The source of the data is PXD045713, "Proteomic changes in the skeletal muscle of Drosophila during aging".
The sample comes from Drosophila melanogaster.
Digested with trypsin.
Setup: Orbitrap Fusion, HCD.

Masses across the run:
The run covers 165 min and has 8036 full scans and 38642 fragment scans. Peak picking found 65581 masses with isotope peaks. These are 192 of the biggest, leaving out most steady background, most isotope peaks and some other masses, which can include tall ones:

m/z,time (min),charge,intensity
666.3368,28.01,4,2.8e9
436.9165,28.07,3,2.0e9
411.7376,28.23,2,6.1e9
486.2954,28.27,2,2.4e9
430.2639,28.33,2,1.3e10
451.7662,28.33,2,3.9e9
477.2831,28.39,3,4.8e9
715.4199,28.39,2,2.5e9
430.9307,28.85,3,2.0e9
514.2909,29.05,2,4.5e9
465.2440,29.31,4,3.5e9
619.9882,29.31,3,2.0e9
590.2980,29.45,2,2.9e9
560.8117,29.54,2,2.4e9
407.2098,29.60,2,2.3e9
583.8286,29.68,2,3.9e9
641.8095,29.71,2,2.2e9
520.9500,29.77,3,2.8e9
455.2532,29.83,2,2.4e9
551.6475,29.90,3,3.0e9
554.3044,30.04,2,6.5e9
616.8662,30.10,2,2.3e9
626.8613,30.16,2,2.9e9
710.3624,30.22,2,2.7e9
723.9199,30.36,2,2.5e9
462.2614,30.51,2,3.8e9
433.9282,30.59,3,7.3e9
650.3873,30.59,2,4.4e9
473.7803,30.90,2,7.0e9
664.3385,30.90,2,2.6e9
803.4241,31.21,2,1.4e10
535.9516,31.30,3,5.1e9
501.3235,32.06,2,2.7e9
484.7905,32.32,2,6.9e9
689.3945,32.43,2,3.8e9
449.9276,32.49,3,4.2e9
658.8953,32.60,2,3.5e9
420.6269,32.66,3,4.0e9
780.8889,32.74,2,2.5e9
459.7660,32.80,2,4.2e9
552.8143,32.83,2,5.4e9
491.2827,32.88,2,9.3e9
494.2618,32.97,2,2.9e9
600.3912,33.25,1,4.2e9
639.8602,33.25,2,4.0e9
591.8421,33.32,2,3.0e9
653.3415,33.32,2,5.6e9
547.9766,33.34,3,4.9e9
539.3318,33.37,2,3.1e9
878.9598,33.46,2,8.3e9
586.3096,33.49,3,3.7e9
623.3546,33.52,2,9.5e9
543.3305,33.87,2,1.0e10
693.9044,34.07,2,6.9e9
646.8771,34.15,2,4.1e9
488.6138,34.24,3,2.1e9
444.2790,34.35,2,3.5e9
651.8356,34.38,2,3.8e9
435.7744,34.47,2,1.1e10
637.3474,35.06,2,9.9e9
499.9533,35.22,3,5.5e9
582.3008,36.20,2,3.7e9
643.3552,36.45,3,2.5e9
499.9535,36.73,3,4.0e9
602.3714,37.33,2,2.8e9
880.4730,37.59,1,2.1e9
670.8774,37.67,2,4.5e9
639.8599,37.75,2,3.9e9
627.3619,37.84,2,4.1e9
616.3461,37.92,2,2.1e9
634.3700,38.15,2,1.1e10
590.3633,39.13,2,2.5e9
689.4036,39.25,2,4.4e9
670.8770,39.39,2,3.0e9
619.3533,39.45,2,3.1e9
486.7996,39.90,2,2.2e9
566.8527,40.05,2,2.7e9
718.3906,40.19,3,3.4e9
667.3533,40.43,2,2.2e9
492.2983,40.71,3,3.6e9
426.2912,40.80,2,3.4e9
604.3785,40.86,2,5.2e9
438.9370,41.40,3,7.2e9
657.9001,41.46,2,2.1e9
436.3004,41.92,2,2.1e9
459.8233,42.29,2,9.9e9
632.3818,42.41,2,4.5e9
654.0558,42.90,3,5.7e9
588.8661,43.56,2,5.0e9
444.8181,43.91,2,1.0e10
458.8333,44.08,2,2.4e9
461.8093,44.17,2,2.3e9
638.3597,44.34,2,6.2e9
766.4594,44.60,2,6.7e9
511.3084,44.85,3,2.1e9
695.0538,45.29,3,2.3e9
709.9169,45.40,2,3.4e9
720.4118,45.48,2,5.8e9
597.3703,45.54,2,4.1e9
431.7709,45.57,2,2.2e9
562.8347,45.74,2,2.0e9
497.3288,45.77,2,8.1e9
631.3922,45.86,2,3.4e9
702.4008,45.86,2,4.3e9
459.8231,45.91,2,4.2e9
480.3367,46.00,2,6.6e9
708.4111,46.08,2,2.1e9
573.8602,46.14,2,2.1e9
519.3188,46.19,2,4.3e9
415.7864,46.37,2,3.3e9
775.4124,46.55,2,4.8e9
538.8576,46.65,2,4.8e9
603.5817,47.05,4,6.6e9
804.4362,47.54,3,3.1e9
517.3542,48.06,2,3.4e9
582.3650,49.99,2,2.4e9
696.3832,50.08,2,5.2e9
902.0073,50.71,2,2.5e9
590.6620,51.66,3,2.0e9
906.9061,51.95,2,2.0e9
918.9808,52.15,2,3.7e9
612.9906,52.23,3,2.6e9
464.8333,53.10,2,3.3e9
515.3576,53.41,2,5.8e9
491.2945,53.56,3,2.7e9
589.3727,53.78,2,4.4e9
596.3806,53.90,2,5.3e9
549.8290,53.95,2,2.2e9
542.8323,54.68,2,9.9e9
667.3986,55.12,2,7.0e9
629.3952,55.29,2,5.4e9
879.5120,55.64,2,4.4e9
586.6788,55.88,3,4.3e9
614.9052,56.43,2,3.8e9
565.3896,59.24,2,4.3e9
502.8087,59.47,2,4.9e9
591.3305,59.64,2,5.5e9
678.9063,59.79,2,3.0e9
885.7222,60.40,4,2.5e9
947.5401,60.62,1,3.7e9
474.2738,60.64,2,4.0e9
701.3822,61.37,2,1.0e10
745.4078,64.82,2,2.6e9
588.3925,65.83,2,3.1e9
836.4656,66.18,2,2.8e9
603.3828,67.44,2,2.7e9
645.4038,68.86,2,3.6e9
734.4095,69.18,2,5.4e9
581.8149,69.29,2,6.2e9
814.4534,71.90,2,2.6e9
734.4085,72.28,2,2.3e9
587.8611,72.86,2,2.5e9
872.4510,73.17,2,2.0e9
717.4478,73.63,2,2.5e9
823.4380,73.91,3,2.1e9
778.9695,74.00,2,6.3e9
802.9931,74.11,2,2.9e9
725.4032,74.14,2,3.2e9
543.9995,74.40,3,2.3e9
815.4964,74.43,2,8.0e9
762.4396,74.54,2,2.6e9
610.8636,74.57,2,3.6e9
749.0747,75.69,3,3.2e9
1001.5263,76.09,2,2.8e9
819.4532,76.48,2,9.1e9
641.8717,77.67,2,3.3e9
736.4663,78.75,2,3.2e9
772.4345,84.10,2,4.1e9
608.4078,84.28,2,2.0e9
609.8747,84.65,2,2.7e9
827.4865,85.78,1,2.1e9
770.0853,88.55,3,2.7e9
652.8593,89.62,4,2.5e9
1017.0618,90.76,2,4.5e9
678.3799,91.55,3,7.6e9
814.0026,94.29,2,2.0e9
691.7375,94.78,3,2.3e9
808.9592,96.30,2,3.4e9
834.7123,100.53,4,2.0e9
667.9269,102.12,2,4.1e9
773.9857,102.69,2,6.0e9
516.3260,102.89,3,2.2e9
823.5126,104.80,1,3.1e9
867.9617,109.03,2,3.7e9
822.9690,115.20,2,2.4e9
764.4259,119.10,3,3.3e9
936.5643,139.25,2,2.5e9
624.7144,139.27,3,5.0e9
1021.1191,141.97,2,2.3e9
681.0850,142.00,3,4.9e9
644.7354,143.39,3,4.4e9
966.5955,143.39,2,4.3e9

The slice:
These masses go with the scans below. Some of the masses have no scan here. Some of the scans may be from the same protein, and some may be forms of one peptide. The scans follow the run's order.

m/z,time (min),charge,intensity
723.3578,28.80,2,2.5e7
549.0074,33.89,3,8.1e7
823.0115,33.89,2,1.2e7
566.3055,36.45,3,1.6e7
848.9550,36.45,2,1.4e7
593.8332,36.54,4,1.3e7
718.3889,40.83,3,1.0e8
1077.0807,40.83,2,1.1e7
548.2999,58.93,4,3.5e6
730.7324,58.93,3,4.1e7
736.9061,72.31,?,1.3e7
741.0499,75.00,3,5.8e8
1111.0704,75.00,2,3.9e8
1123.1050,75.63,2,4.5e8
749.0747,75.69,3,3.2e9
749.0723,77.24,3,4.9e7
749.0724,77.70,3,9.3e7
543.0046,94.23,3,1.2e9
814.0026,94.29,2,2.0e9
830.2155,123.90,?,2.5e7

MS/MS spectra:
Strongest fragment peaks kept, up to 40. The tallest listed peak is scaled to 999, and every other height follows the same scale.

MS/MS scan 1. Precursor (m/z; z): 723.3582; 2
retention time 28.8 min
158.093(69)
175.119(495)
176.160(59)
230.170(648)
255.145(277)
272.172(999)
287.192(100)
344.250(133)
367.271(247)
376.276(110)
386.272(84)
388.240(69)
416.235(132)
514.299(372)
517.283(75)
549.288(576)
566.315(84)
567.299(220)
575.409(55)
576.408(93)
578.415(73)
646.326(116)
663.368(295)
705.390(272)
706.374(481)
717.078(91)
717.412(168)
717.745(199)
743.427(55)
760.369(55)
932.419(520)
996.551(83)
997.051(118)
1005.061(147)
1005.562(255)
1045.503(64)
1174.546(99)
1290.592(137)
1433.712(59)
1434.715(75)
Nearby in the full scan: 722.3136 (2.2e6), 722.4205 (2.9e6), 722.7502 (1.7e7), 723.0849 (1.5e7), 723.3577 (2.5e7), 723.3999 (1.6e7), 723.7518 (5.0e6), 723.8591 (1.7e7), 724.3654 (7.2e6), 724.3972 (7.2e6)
Best match: [TMT6plex]-GETENGDIEPR
Match confidence: very high
What each peak is: 158.09 (y1-NH3) | 175.12 (y1) | 230.17 (intact tag) | 255.15 (y2-NH3) | 272.17 (y2) | 287.19 (b1) | 388.24 (a2) | 416.24 (b2) | 514.30 (y4) | 517.28 (b3) | 646.33 (b4) | 760.37 (b5) | 932.42 (b7) | 1045.50 (b8) | 1174.55 (b9)

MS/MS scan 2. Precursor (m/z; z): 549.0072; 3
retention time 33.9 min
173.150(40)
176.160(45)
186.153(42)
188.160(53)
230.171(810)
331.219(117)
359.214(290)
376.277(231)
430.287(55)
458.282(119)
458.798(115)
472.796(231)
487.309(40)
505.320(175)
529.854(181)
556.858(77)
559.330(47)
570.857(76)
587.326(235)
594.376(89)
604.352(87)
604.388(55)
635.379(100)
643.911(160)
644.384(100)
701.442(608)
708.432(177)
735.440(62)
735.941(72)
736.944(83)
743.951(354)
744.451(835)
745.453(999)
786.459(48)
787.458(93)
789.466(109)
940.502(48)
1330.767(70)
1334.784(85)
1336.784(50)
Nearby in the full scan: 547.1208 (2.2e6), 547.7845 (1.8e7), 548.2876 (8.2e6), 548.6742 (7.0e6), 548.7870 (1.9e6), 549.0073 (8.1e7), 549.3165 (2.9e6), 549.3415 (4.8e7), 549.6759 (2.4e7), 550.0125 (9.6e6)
Best match: [TMT6plex]-EVEK[TMT6plex]PVEK[TMT6plex]
Match confidence: very high
What each peak is: 230.17 (intact tag) | 331.22 (a1) | 359.21 (b1) | 376.28 (y1) | 430.29 (a2) | 458.28 (b2) | 472.80 (b4^2+) | 487.31 (y2-H2O) | 505.32 (y2) | 529.85 (y5^2+) | 559.33 (a3) | 570.86 (b6^2+) | 587.33 (b3) | 594.38 (y6^2+) | 604.39 (y3) | 635.38 (b7^2+) | 643.91 (y7^2+) | 701.44 (y4)

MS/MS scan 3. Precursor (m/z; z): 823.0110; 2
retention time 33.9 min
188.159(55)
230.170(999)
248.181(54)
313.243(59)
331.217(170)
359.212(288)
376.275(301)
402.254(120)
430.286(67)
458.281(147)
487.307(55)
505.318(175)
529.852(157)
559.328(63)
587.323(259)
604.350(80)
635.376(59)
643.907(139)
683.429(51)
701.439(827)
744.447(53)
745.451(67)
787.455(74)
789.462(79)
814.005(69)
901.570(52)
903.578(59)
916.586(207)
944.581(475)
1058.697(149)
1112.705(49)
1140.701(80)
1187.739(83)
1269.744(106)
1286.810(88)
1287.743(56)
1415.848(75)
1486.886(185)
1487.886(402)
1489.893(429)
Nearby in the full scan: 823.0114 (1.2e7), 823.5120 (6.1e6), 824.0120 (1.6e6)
The same neutral mass as scan 2, in a different charge state and at about the same time. Recurring here: that scan's b2, b3, b7^2+, y1, y2, y4, y5^2+ and y7^2+.
Best match: [TMT6plex]-EVEK[TMT6plex]PVEK[TMT6plex]
Match confidence: very high
What each peak is: 230.17 (intact tag) | 331.22 (a1) | 359.21 (b1) | 376.28 (y1) | 430.29 (a2) | 458.28 (b2) | 487.31 (y2-H2O) | 505.32 (y2) | 529.85 (y5^2+) | 559.33 (a3) | 587.32 (b3) | 635.38 (b7^2+) | 643.91 (y7^2+) | 683.43 (y4-H2O) | 701.44 (y4) | 814.01 (p-H2O^2+) | 916.59 (a4) | 944.58 (b4) | 1058.70 (y5) | 1112.71 (a6) | 1140.70 (b6) | 1187.74 (y6) | 1269.74 (b7) | 1286.81 (y7)

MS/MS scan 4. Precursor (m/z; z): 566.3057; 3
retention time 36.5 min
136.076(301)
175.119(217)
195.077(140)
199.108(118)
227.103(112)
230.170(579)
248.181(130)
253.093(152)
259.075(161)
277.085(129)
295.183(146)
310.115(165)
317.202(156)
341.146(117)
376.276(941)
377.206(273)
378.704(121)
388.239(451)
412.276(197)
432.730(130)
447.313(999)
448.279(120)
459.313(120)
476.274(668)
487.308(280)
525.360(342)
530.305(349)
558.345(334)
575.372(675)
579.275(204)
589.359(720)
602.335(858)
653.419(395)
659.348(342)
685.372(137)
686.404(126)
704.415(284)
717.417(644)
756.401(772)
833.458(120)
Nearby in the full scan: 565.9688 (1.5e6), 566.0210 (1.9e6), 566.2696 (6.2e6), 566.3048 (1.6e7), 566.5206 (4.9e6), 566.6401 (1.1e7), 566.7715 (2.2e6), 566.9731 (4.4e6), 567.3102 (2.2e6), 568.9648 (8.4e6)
Best match: [TMT6plex]-M[Oxidation]VLQM[Oxidation]EEQAK[TMT6plex]
Match confidence: very high
What each peak is: 230.17 (intact tag) | 259.08 (internal M[Oxidation]E-H2O) | 277.09 (internal M[Oxidation]E) | 376.28 (y1) | 377.21 (b1) | 412.28 (b2-CH4SO) | 447.31 (y2) | 448.28 (a2) | 476.27 (b2) | 525.36 (b3-CH4SO) | 558.35 (y3-NH3) | 575.37 (y3) | 589.36 (b3) | 653.42 (b4-CH4SO) | 686.40 (y4-H2O) | 704.42 (y4) | 717.42 (b4) | 833.46 (y5)

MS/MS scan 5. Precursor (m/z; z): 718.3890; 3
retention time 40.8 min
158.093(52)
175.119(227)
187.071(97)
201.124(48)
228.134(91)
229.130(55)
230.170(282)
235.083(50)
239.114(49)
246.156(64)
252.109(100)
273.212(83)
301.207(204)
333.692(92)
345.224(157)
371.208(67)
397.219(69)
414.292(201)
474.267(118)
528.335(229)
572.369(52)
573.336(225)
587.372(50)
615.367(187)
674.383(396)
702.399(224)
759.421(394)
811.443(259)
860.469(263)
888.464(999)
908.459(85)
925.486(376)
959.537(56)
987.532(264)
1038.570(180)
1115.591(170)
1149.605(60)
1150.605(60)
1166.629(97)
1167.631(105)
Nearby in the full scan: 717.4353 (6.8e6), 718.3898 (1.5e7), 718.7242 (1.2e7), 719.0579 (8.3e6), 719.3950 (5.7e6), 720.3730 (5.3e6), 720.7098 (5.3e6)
Best match: [TMT6plex]-AINSSGEVQINHTVEVAR
Match confidence: very high
What each peak is: 158.09 (y1-NH3) | 175.12 (y1) | 187.07 (internal GE) | 201.12 (internal TV) | 228.13 (internal IN) | 229.13 (y2-NH3) | 230.17 (intact tag) | 239.11 (internal HT) | 246.16 (y2) | 252.11 (internal NH) | 273.21 (a1) | 301.21 (b1) | 345.22 (y3) | 397.22 (y7-H2O^2+) | 414.29 (b2) | 474.27 (y4) | 528.34 (b3) | 573.34 (y5) | 587.37 (a4) | 615.37 (b4) | 674.38 (y6) | 702.40 (b5) | 759.42 (b6) | 811.44 (y7) | 860.47 (a7) | 888.46 (b7) | 908.46 (y8-NH3) | 925.49 (y8) | 959.54 (a8) | 987.53 (b8) | 1038.57 (y9) | 1115.59 (b9) | 1149.61 (y10-NH3) | 1150.61 (y10-NH3 isotope) | 1166.63 (y10) | 1167.63 (y10 isotope)

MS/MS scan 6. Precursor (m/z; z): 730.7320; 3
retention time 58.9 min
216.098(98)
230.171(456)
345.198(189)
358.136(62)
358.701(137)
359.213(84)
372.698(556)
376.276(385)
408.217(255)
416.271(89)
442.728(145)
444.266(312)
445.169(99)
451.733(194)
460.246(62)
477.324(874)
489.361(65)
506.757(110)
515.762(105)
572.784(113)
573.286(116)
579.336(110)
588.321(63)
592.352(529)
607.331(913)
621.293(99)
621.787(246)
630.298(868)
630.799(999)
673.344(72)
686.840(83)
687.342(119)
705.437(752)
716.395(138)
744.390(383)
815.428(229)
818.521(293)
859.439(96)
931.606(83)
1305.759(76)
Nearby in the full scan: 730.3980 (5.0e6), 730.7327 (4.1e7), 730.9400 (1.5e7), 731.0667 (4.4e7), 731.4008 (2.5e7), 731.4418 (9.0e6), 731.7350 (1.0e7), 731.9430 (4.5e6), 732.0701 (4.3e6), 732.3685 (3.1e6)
Best match: [TMT6plex]-DVYHASQNDLILDTK[TMT6plex]
Match confidence: very high
What each peak is: 216.10 (internal SQ) | 230.17 (intact tag) | 345.20 (b1) | 358.14 (internal QND) | 372.70 (b4^2+) | 376.28 (y1) | 408.22 (b5^2+) | 416.27 (a2) | 442.73 (b6-H2O^2+) | 444.27 (b2) | 445.17 (internal SQND) | 451.73 (b6^2+) | 477.32 (y2) | 506.76 (b7-H2O^2+) | 515.76 (b7^2+) | 572.78 (b8^2+) | 573.29 (b8^2+ isotope) | 579.34 (a3) | 592.35 (y3) | 607.33 (b3) | 621.29 (b9-H2O^2+) | 621.79 (b9-NH3^2+) | 630.30 (b9^2+) | 630.80 (b9^2+ isotope) | 686.84 (b10^2+) | 687.34 (b10^2+ isotope) | 705.44 (y4) | 716.40 (a4) | 744.39 (b4) | 815.43 (b5) | 818.52 (y5) | 931.61 (y6)

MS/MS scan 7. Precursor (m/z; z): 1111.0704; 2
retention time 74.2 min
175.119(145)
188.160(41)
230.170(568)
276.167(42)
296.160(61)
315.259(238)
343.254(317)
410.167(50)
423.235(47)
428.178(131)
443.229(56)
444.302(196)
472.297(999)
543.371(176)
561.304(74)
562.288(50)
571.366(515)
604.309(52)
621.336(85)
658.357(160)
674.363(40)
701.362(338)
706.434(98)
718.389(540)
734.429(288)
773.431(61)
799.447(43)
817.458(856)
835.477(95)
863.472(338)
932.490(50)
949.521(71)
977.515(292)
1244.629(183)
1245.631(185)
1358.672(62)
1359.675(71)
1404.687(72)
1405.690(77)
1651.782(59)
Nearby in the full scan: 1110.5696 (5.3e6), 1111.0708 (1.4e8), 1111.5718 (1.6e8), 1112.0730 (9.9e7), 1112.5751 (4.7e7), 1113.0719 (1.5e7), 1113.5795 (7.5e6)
Best match: [TMT6plex]-LEVYENPGTGDVPPTFTR
Match confidence: very high
What each peak is: 175.12 (y1) | 230.17 (intact tag) | 276.17 (y2) | 296.16 (internal PPT) | 315.26 (a1) | 343.25 (b1) | 423.24 (y3) | 428.18 (internal PGTGD) | 443.23 (internal PPTF) | 444.30 (a2) | 472.30 (b2) | 543.37 (a3) | 571.37 (b3) | 604.31 (y5-NH3) | 621.34 (y5) | 701.36 (y6-NH3) | 706.43 (a4) | 718.39 (y6) | 734.43 (b4) | 799.45 (y7-H2O) | 817.46 (y7) | 835.48 (a5) | 863.47 (b5) | 932.49 (y8) | 949.52 (a6) | 977.52 (b6) | 1244.63 (y12) | 1245.63 (y12 isotope) | 1358.67 (y13) | 1359.68 (y13 isotope) | 1404.69 (b11) | 1405.69 (b11 isotope)

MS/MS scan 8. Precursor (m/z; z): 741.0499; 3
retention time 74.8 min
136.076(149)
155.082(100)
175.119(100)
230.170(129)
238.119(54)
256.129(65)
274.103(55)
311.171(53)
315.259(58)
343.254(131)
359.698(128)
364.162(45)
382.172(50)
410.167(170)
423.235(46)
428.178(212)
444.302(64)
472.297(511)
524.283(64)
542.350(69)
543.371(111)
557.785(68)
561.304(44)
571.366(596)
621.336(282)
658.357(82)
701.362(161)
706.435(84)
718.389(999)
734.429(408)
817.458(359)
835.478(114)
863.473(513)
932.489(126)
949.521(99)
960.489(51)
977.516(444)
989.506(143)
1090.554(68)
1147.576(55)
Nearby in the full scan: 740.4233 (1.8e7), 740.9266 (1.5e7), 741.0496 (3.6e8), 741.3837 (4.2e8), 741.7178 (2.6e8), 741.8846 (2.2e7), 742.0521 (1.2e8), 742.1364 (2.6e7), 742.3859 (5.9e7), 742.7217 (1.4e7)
The same neutral mass as scan 7, at another charge. The peaks in common include that scan's b5, b6, y1, y3, y5, y6, y7 and y8.
Best match: [TMT6plex]-LEVYENPGTGDVPPTFTR
Match confidence: very high
What each peak is: 136.08 (imm(Y)) | 155.08 (internal PG) | 175.12 (y1) | 230.17 (intact tag) | 238.12 (internal PGT-H2O) | 256.13 (internal PGT) | 274.10 (internal TGD) | 311.17 (y5^2+) | 315.26 (a1) | 343.25 (b1) | 359.70 (y6^2+) | 423.24 (y3) | 428.18 (internal PGTGD) | 444.30 (a2) | 472.30 (b2) | 524.28 (y4) | 543.37 (a3) | 571.37 (b3) | 621.34 (y5) | 701.36 (y6-NH3) | 706.44 (a4) | 718.39 (y6) | 734.43 (b4) | 817.46 (y7) | 835.48 (a5) | 863.47 (b5) | 932.49 (y8) | 949.52 (a6) | 960.49 (b6-NH3) | 977.52 (b6) | 989.51 (y9) | 1090.55 (y10) | 1147.58 (y11)

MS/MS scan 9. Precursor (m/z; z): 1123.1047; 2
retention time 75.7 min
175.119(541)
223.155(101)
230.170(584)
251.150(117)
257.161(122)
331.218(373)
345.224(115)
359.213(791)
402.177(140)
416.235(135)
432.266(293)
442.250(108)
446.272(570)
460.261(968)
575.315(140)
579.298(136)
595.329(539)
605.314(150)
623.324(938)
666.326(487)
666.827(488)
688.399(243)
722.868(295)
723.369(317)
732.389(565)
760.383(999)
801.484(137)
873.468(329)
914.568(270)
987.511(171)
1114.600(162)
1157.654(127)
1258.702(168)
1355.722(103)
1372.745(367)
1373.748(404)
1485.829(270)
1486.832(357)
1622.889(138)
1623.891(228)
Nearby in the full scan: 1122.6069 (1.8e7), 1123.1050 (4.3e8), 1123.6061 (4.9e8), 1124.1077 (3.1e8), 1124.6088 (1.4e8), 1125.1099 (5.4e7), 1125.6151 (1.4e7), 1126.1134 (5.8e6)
Best match: [TMT6plex]-ETYHLNTNELILETAVR
Match confidence: very high
What each peak is: 175.12 (y1) | 223.16 (internal HL-CO) | 230.17 (intact tag) | 251.15 (internal HL) | 257.16 (y2-NH3) | 331.22 (a1) | 345.22 (y3) | 359.21 (b1) | 402.18 (internal TYH) | 432.27 (a2) | 442.25 (b2-H2O) | 446.27 (y4) | 460.26 (b2) | 575.32 (y5) | 595.33 (a3) | 605.31 (b3-H2O) | 623.32 (b3) | 666.33 (b9^2+) | 666.83 (b9^2+ isotope) | 688.40 (y6) | 722.87 (b10^2+) | 723.37 (b10^2+ isotope) | 732.39 (a4) | 760.38 (b4) | 801.48 (y7) | 873.47 (b5) | 914.57 (y8) | 987.51 (b6) | 1114.60 (p-NH3^2+) | 1157.65 (y10) | 1258.70 (y11) | 1355.72 (y12-NH3) | 1372.75 (y12) | 1373.75 (y12 isotope) | 1485.83 (y13) | 1486.83 (y13 isotope) | 1622.89 (y14) | 1623.89 (y14 isotope)

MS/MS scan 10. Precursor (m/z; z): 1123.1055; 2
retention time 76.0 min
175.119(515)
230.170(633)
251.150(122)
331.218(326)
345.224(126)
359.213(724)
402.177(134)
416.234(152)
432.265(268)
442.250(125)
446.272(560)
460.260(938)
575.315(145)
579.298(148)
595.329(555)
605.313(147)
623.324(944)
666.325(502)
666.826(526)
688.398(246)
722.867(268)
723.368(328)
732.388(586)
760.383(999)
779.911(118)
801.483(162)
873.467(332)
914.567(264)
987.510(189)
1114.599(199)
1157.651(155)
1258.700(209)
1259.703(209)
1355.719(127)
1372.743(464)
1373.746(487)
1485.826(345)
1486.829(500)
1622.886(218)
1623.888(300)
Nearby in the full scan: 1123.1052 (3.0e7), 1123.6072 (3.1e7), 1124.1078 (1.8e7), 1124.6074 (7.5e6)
The same precursor as scan 9 and at about the same time. Recurring here: that scan's y6, y7, y8, y10, y11, y12, y13 and y14.
Best match: [TMT6plex]-ETYHLNTNELILETAVR
Match confidence: very high
What each peak is: 175.12 (y1) | 230.17 (intact tag) | 251.15 (internal HL) | 331.22 (a1) | 345.22 (y3) | 359.21 (b1) | 402.18 (internal TYH) | 432.27 (a2) | 442.25 (b2-H2O) | 446.27 (y4) | 460.26 (b2) | 575.32 (y5) | 595.33 (a3) | 605.31 (b3-H2O) | 623.32 (b3) | 666.33 (b9^2+) | 666.83 (b9^2+ isotope) | 688.40 (y6) | 722.87 (b10^2+) | 723.37 (b10^2+ isotope) | 732.39 (a4) | 760.38 (b4) | 801.48 (y7) | 873.47 (b5) | 914.57 (y8) | 987.51 (b6) | 1114.60 (p-NH3^2+) | 1157.65 (y10) | 1258.70 (y11) | 1259.70 (y11 isotope) | 1355.72 (y12-NH3) | 1372.74 (y12) | 1373.75 (y12 isotope) | 1485.83 (y13) | 1486.83 (y13 isotope) | 1622.89 (y14) | 1623.89 (y14 isotope)

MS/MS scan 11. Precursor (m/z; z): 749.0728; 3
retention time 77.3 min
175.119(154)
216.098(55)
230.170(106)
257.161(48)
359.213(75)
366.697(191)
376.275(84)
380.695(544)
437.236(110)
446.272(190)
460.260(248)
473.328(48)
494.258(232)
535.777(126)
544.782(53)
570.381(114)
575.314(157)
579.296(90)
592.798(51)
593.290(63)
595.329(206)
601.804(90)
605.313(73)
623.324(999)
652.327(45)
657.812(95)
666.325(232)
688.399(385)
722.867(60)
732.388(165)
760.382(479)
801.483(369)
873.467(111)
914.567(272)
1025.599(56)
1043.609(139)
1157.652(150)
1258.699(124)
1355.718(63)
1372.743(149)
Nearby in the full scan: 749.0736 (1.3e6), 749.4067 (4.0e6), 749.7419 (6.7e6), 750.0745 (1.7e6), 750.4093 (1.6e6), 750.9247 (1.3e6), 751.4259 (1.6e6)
The same neutral mass as scan 10, at another charge. Shared peaks include that scan's y4, y5, y6, y7, y8, y10, y11 and y12.
Best match: [TMT6plex]-ETYHLNTNELILETAVR
Match confidence: very high
What each peak is: 175.12 (y1) | 216.10 (internal NT) | 230.17 (intact tag) | 257.16 (y2-NH3) | 359.21 (b1) | 380.70 (b4^2+) | 437.24 (b5^2+) | 446.27 (y4) | 460.26 (b2) | 494.26 (b6^2+) | 535.78 (b7-H2O^2+) | 544.78 (b7^2+) | 575.31 (y5) | 592.80 (b8-H2O^2+) | 593.29 (b8-NH3^2+) | 595.33 (a3) | 601.80 (b8^2+) | 605.31 (b3-H2O) | 623.32 (b3) | 657.81 (b9-NH3^2+) | 666.33 (b9^2+) | 688.40 (y6) | 722.87 (b10^2+) | 732.39 (a4) | 760.38 (b4) | 801.48 (y7) | 873.47 (b5) | 914.57 (y8) | 1025.60 (y9-H2O) | 1043.61 (y9) | 1157.65 (y10) | 1258.70 (y11) | 1355.72 (y12-NH3) | 1372.74 (y12)

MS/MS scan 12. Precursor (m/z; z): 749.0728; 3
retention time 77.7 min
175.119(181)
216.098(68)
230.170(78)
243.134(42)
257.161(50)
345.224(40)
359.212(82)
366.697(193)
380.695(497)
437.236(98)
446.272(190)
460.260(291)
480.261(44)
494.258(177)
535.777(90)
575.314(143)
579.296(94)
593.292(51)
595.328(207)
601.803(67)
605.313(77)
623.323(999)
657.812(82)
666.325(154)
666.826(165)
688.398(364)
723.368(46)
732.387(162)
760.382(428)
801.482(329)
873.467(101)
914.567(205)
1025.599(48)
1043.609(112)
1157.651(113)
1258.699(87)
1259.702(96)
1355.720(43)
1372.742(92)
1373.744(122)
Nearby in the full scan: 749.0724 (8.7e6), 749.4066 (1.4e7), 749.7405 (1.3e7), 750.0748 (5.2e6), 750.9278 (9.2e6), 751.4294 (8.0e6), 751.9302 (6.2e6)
The same precursor as scan 11 and at about the same time. The peaks in common include scan 11's y5, y6, y7, y8, y9, y10, y11 and y12.
Best match: [TMT6plex]-ETYHLNTNELILETAVR
Match confidence: very high
What each peak is: 175.12 (y1) | 216.10 (internal NT) | 230.17 (intact tag) | 243.13 (internal EL) | 257.16 (y2-NH3) | 345.22 (y3) | 359.21 (b1) | 380.70 (b4^2+) | 437.24 (b5^2+) | 446.27 (y4) | 460.26 (b2) | 494.26 (b6^2+) | 535.78 (b7-H2O^2+) | 575.31 (y5) | 593.29 (b8-NH3^2+) | 595.33 (a3) | 601.80 (b8^2+) | 605.31 (b3-H2O) | 623.32 (b3) | 657.81 (b9-NH3^2+) | 666.33 (b9^2+) | 666.83 (b9^2+ isotope) | 688.40 (y6) | 732.39 (a4) | 760.38 (b4) | 801.48 (y7) | 873.47 (b5) | 914.57 (y8) | 1025.60 (y9-H2O) | 1043.61 (y9) | 1157.65 (y10) | 1258.70 (y11) | 1259.70 (y11 isotope) | 1355.72 (y12-NH3) | 1372.74 (y12) | 1373.74 (y12 isotope)

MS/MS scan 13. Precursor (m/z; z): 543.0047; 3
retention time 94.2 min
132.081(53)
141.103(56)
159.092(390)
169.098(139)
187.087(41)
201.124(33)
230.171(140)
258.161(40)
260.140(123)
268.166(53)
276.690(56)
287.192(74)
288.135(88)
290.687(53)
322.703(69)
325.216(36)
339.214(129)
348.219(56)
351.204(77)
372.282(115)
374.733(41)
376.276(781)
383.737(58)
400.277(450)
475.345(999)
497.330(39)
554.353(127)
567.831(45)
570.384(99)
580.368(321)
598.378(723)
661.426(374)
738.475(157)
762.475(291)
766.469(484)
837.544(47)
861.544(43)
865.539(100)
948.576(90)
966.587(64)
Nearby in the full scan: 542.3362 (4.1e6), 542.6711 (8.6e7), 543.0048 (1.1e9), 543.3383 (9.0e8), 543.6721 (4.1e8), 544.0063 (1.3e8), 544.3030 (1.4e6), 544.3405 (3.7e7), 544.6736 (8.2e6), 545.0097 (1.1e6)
Best match: [TMT6plex]-GLPTPAVTWVK[TMT6plex]
Match confidence: very high
What each peak is: 141.10 (internal PA-CO) | 159.09 (imm(W)) | 169.10 (internal PA) | 201.12 (internal VT) | 230.17 (intact tag) | 260.14 (internal TW-CO) | 268.17 (internal PAV) | 287.19 (b1) | 288.14 (internal TW) | 322.70 (y3-NH3^2+) | 372.28 (a2) | 376.28 (y1) | 400.28 (b2) | 475.35 (y2) | 497.33 (b3) | 570.38 (a4) | 580.37 (b4-H2O) | 598.38 (b4) | 661.43 (y3) | 738.48 (a6) | 762.48 (y4) | 766.47 (b6) | 837.54 (a7) | 861.54 (y5) | 865.54 (b7) | 948.58 (b8-H2O) | 966.59 (b8)

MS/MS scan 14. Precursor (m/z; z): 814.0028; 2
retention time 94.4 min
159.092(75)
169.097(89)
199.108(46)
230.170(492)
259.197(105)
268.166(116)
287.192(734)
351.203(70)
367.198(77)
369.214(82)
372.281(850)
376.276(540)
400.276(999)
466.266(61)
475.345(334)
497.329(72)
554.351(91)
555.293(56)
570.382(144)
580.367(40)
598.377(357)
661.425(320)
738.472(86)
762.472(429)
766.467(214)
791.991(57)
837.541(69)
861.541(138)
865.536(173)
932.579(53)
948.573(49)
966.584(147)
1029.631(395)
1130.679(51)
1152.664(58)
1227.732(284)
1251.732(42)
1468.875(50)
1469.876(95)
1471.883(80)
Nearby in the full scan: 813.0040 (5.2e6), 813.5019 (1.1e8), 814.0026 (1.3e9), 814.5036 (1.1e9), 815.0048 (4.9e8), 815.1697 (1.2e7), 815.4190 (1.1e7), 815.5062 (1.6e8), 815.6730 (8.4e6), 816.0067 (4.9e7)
The same neutral mass as scan 13, in a different charge state and at about the same time. Shared peaks include scan 13's b6, b7, b8, y1, y2, y3, y4 and y5.
Best match: [TMT6plex]-GLPTPAVTWVK[TMT6plex]
Match confidence: very high
What each peak is: 159.09 (imm(W)) | 169.10 (internal PA) | 199.11 (internal PT) | 230.17 (intact tag) | 259.20 (a1) | 268.17 (internal PAV) | 287.19 (b1) | 367.20 (internal PTPA) | 369.21 (internal TPAV) | 372.28 (a2) | 376.28 (y1) | 400.28 (b2) | 466.27 (internal PTPAV) | 475.35 (y2) | 497.33 (b3) | 555.29 (internal PAVTW) | 570.38 (a4) | 580.37 (b4-H2O) | 598.38 (b4) | 661.43 (y3) | 738.47 (a6) | 762.47 (y4) | 766.47 (b6) | 837.54 (a7) | 861.54 (y5) | 865.54 (b7) | 932.58 (y6) | 948.57 (b8-H2O) | 966.58 (b8) | 1029.63 (y7) | 1130.68 (y8) | 1152.66 (b9) | 1227.73 (y9) | 1251.73 (b10)

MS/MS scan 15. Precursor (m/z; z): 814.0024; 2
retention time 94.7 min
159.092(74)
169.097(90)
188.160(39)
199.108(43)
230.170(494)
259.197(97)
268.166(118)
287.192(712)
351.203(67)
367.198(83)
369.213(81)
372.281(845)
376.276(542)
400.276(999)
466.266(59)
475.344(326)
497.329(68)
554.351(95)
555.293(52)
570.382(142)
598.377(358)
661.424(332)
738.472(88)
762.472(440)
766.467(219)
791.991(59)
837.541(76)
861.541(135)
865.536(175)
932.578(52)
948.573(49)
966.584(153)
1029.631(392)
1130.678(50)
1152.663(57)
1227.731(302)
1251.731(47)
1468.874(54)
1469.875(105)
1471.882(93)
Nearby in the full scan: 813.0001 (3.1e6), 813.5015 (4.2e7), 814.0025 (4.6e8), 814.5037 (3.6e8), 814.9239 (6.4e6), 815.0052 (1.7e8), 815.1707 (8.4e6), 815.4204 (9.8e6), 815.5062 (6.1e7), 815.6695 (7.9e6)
The same precursor as scan 14 and at about the same time. Recurring here: that scan's y2, y3, y4, y5, y6, y7, y8 and y9.
Best match: [TMT6plex]-GLPTPAVTWVK[TMT6plex]
Match confidence: very high
What each peak is: 159.09 (imm(W)) | 169.10 (internal PA) | 199.11 (internal PT) | 230.17 (intact tag) | 259.20 (a1) | 268.17 (internal PAV) | 287.19 (b1) | 367.20 (internal PTPA) | 369.21 (internal TPAV) | 372.28 (a2) | 376.28 (y1) | 400.28 (b2) | 466.27 (internal PTPAV) | 475.34 (y2) | 497.33 (b3) | 555.29 (internal PAVTW) | 570.38 (a4) | 598.38 (b4) | 661.42 (y3) | 738.47 (a6) | 762.47 (y4) | 766.47 (b6) | 837.54 (a7) | 861.54 (y5) | 865.54 (b7) | 932.58 (y6) | 948.57 (b8-H2O) | 966.58 (b8) | 1029.63 (y7) | 1130.68 (y8) | 1152.66 (b9) | 1227.73 (y9) | 1251.73 (b10)

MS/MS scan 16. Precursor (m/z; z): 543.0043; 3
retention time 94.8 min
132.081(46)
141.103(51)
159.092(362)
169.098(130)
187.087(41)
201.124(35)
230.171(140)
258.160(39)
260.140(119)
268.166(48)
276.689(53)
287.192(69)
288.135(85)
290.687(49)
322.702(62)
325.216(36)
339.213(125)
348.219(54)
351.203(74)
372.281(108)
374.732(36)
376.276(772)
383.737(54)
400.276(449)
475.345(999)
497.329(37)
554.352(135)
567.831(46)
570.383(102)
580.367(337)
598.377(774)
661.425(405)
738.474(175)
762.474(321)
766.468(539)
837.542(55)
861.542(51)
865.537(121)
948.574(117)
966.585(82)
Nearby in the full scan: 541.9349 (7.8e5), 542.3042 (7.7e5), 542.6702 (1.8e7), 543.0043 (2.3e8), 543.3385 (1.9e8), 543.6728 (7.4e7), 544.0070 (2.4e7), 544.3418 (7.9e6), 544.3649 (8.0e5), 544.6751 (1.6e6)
The same neutral mass as scan 14, in a different charge state and at about the same time. Recurring here: that scan's b6, b7, b8, y1, y2, y3, y4 and y5.
Best match: [TMT6plex]-GLPTPAVTWVK[TMT6plex]
Match confidence: very high
What each peak is: 141.10 (internal PA-CO) | 159.09 (imm(W)) | 169.10 (internal PA) | 201.12 (internal VT) | 230.17 (intact tag) | 260.14 (internal TW-CO) | 268.17 (internal PAV) | 287.19 (b1) | 288.14 (internal TW) | 322.70 (y3-NH3^2+) | 372.28 (a2) | 376.28 (y1) | 400.28 (b2) | 475.35 (y2) | 497.33 (b3) | 570.38 (a4) | 580.37 (b4-H2O) | 598.38 (b4) | 661.43 (y3) | 738.47 (a6) | 762.47 (y4) | 766.47 (b6) | 837.54 (a7) | 861.54 (y5) | 865.54 (b7) | 948.57 (b8-H2O) | 966.59 (b8)

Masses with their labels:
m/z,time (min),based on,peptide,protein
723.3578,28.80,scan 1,[TMT6plex]-GETENGDIEPR,Strn-Mlck
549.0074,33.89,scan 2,[TMT6plex]-EVEK[TMT6plex]PVEK[TMT6plex],Strn-Mlck
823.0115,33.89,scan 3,[TMT6plex]-EVEK[TMT6plex]PVEK[TMT6plex],Strn-Mlck
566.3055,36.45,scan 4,[TMT6plex]-M[Oxidation]VLQM[Oxidation]EEQAK[TMT6plex],Strn-Mlck
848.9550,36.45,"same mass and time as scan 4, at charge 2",[TMT6plex]-M[Oxidation]VLQM[Oxidation]EEQAK[TMT6plex],Strn-Mlck
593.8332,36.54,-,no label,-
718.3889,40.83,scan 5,[TMT6plex]-AINSSGEVQINHTVEVAR,Strn-Mlck
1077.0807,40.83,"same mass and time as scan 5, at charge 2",[TMT6plex]-AINSSGEVQINHTVEVAR,Strn-Mlck
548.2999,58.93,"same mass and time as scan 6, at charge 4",[TMT6plex]-DVYHASQNDLILDTK[TMT6plex],Strn-Mlck
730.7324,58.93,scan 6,[TMT6plex]-DVYHASQNDLILDTK[TMT6plex],Strn-Mlck
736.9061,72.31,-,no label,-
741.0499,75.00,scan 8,[TMT6plex]-LEVYENPGTGDVPPTFTR,Strn-Mlck
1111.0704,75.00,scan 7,[TMT6plex]-LEVYENPGTGDVPPTFTR,Strn-Mlck
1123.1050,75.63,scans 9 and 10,[TMT6plex]-ETYHLNTNELILETAVR,Strn-Mlck
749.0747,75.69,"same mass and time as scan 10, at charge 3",[TMT6plex]-ETYHLNTNELILETAVR,Strn-Mlck
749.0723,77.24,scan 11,[TMT6plex]-ETYHLNTNELILETAVR,Strn-Mlck
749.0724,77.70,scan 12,[TMT6plex]-ETYHLNTNELILETAVR,Strn-Mlck
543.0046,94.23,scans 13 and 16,[TMT6plex]-GLPTPAVTWVK[TMT6plex],Strn-Mlck
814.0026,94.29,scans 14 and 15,[TMT6plex]-GLPTPAVTWVK[TMT6plex],Strn-Mlck
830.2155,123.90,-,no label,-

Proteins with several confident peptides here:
- Scans 1, 2, 3, 4, 5, 6, 7, 8, 9, 10, 11, 12, 13, 14, 15 and 16: 8 peptides of Stretchin-Mlck, isoform R (Strn-Mlck, A1ZA73). These scans cover residues 2-12, 279-288, 629-646, 823-837, 1076-1092, 1184-1191, 1332-1349 and 1370-1380 of its 1918 residues.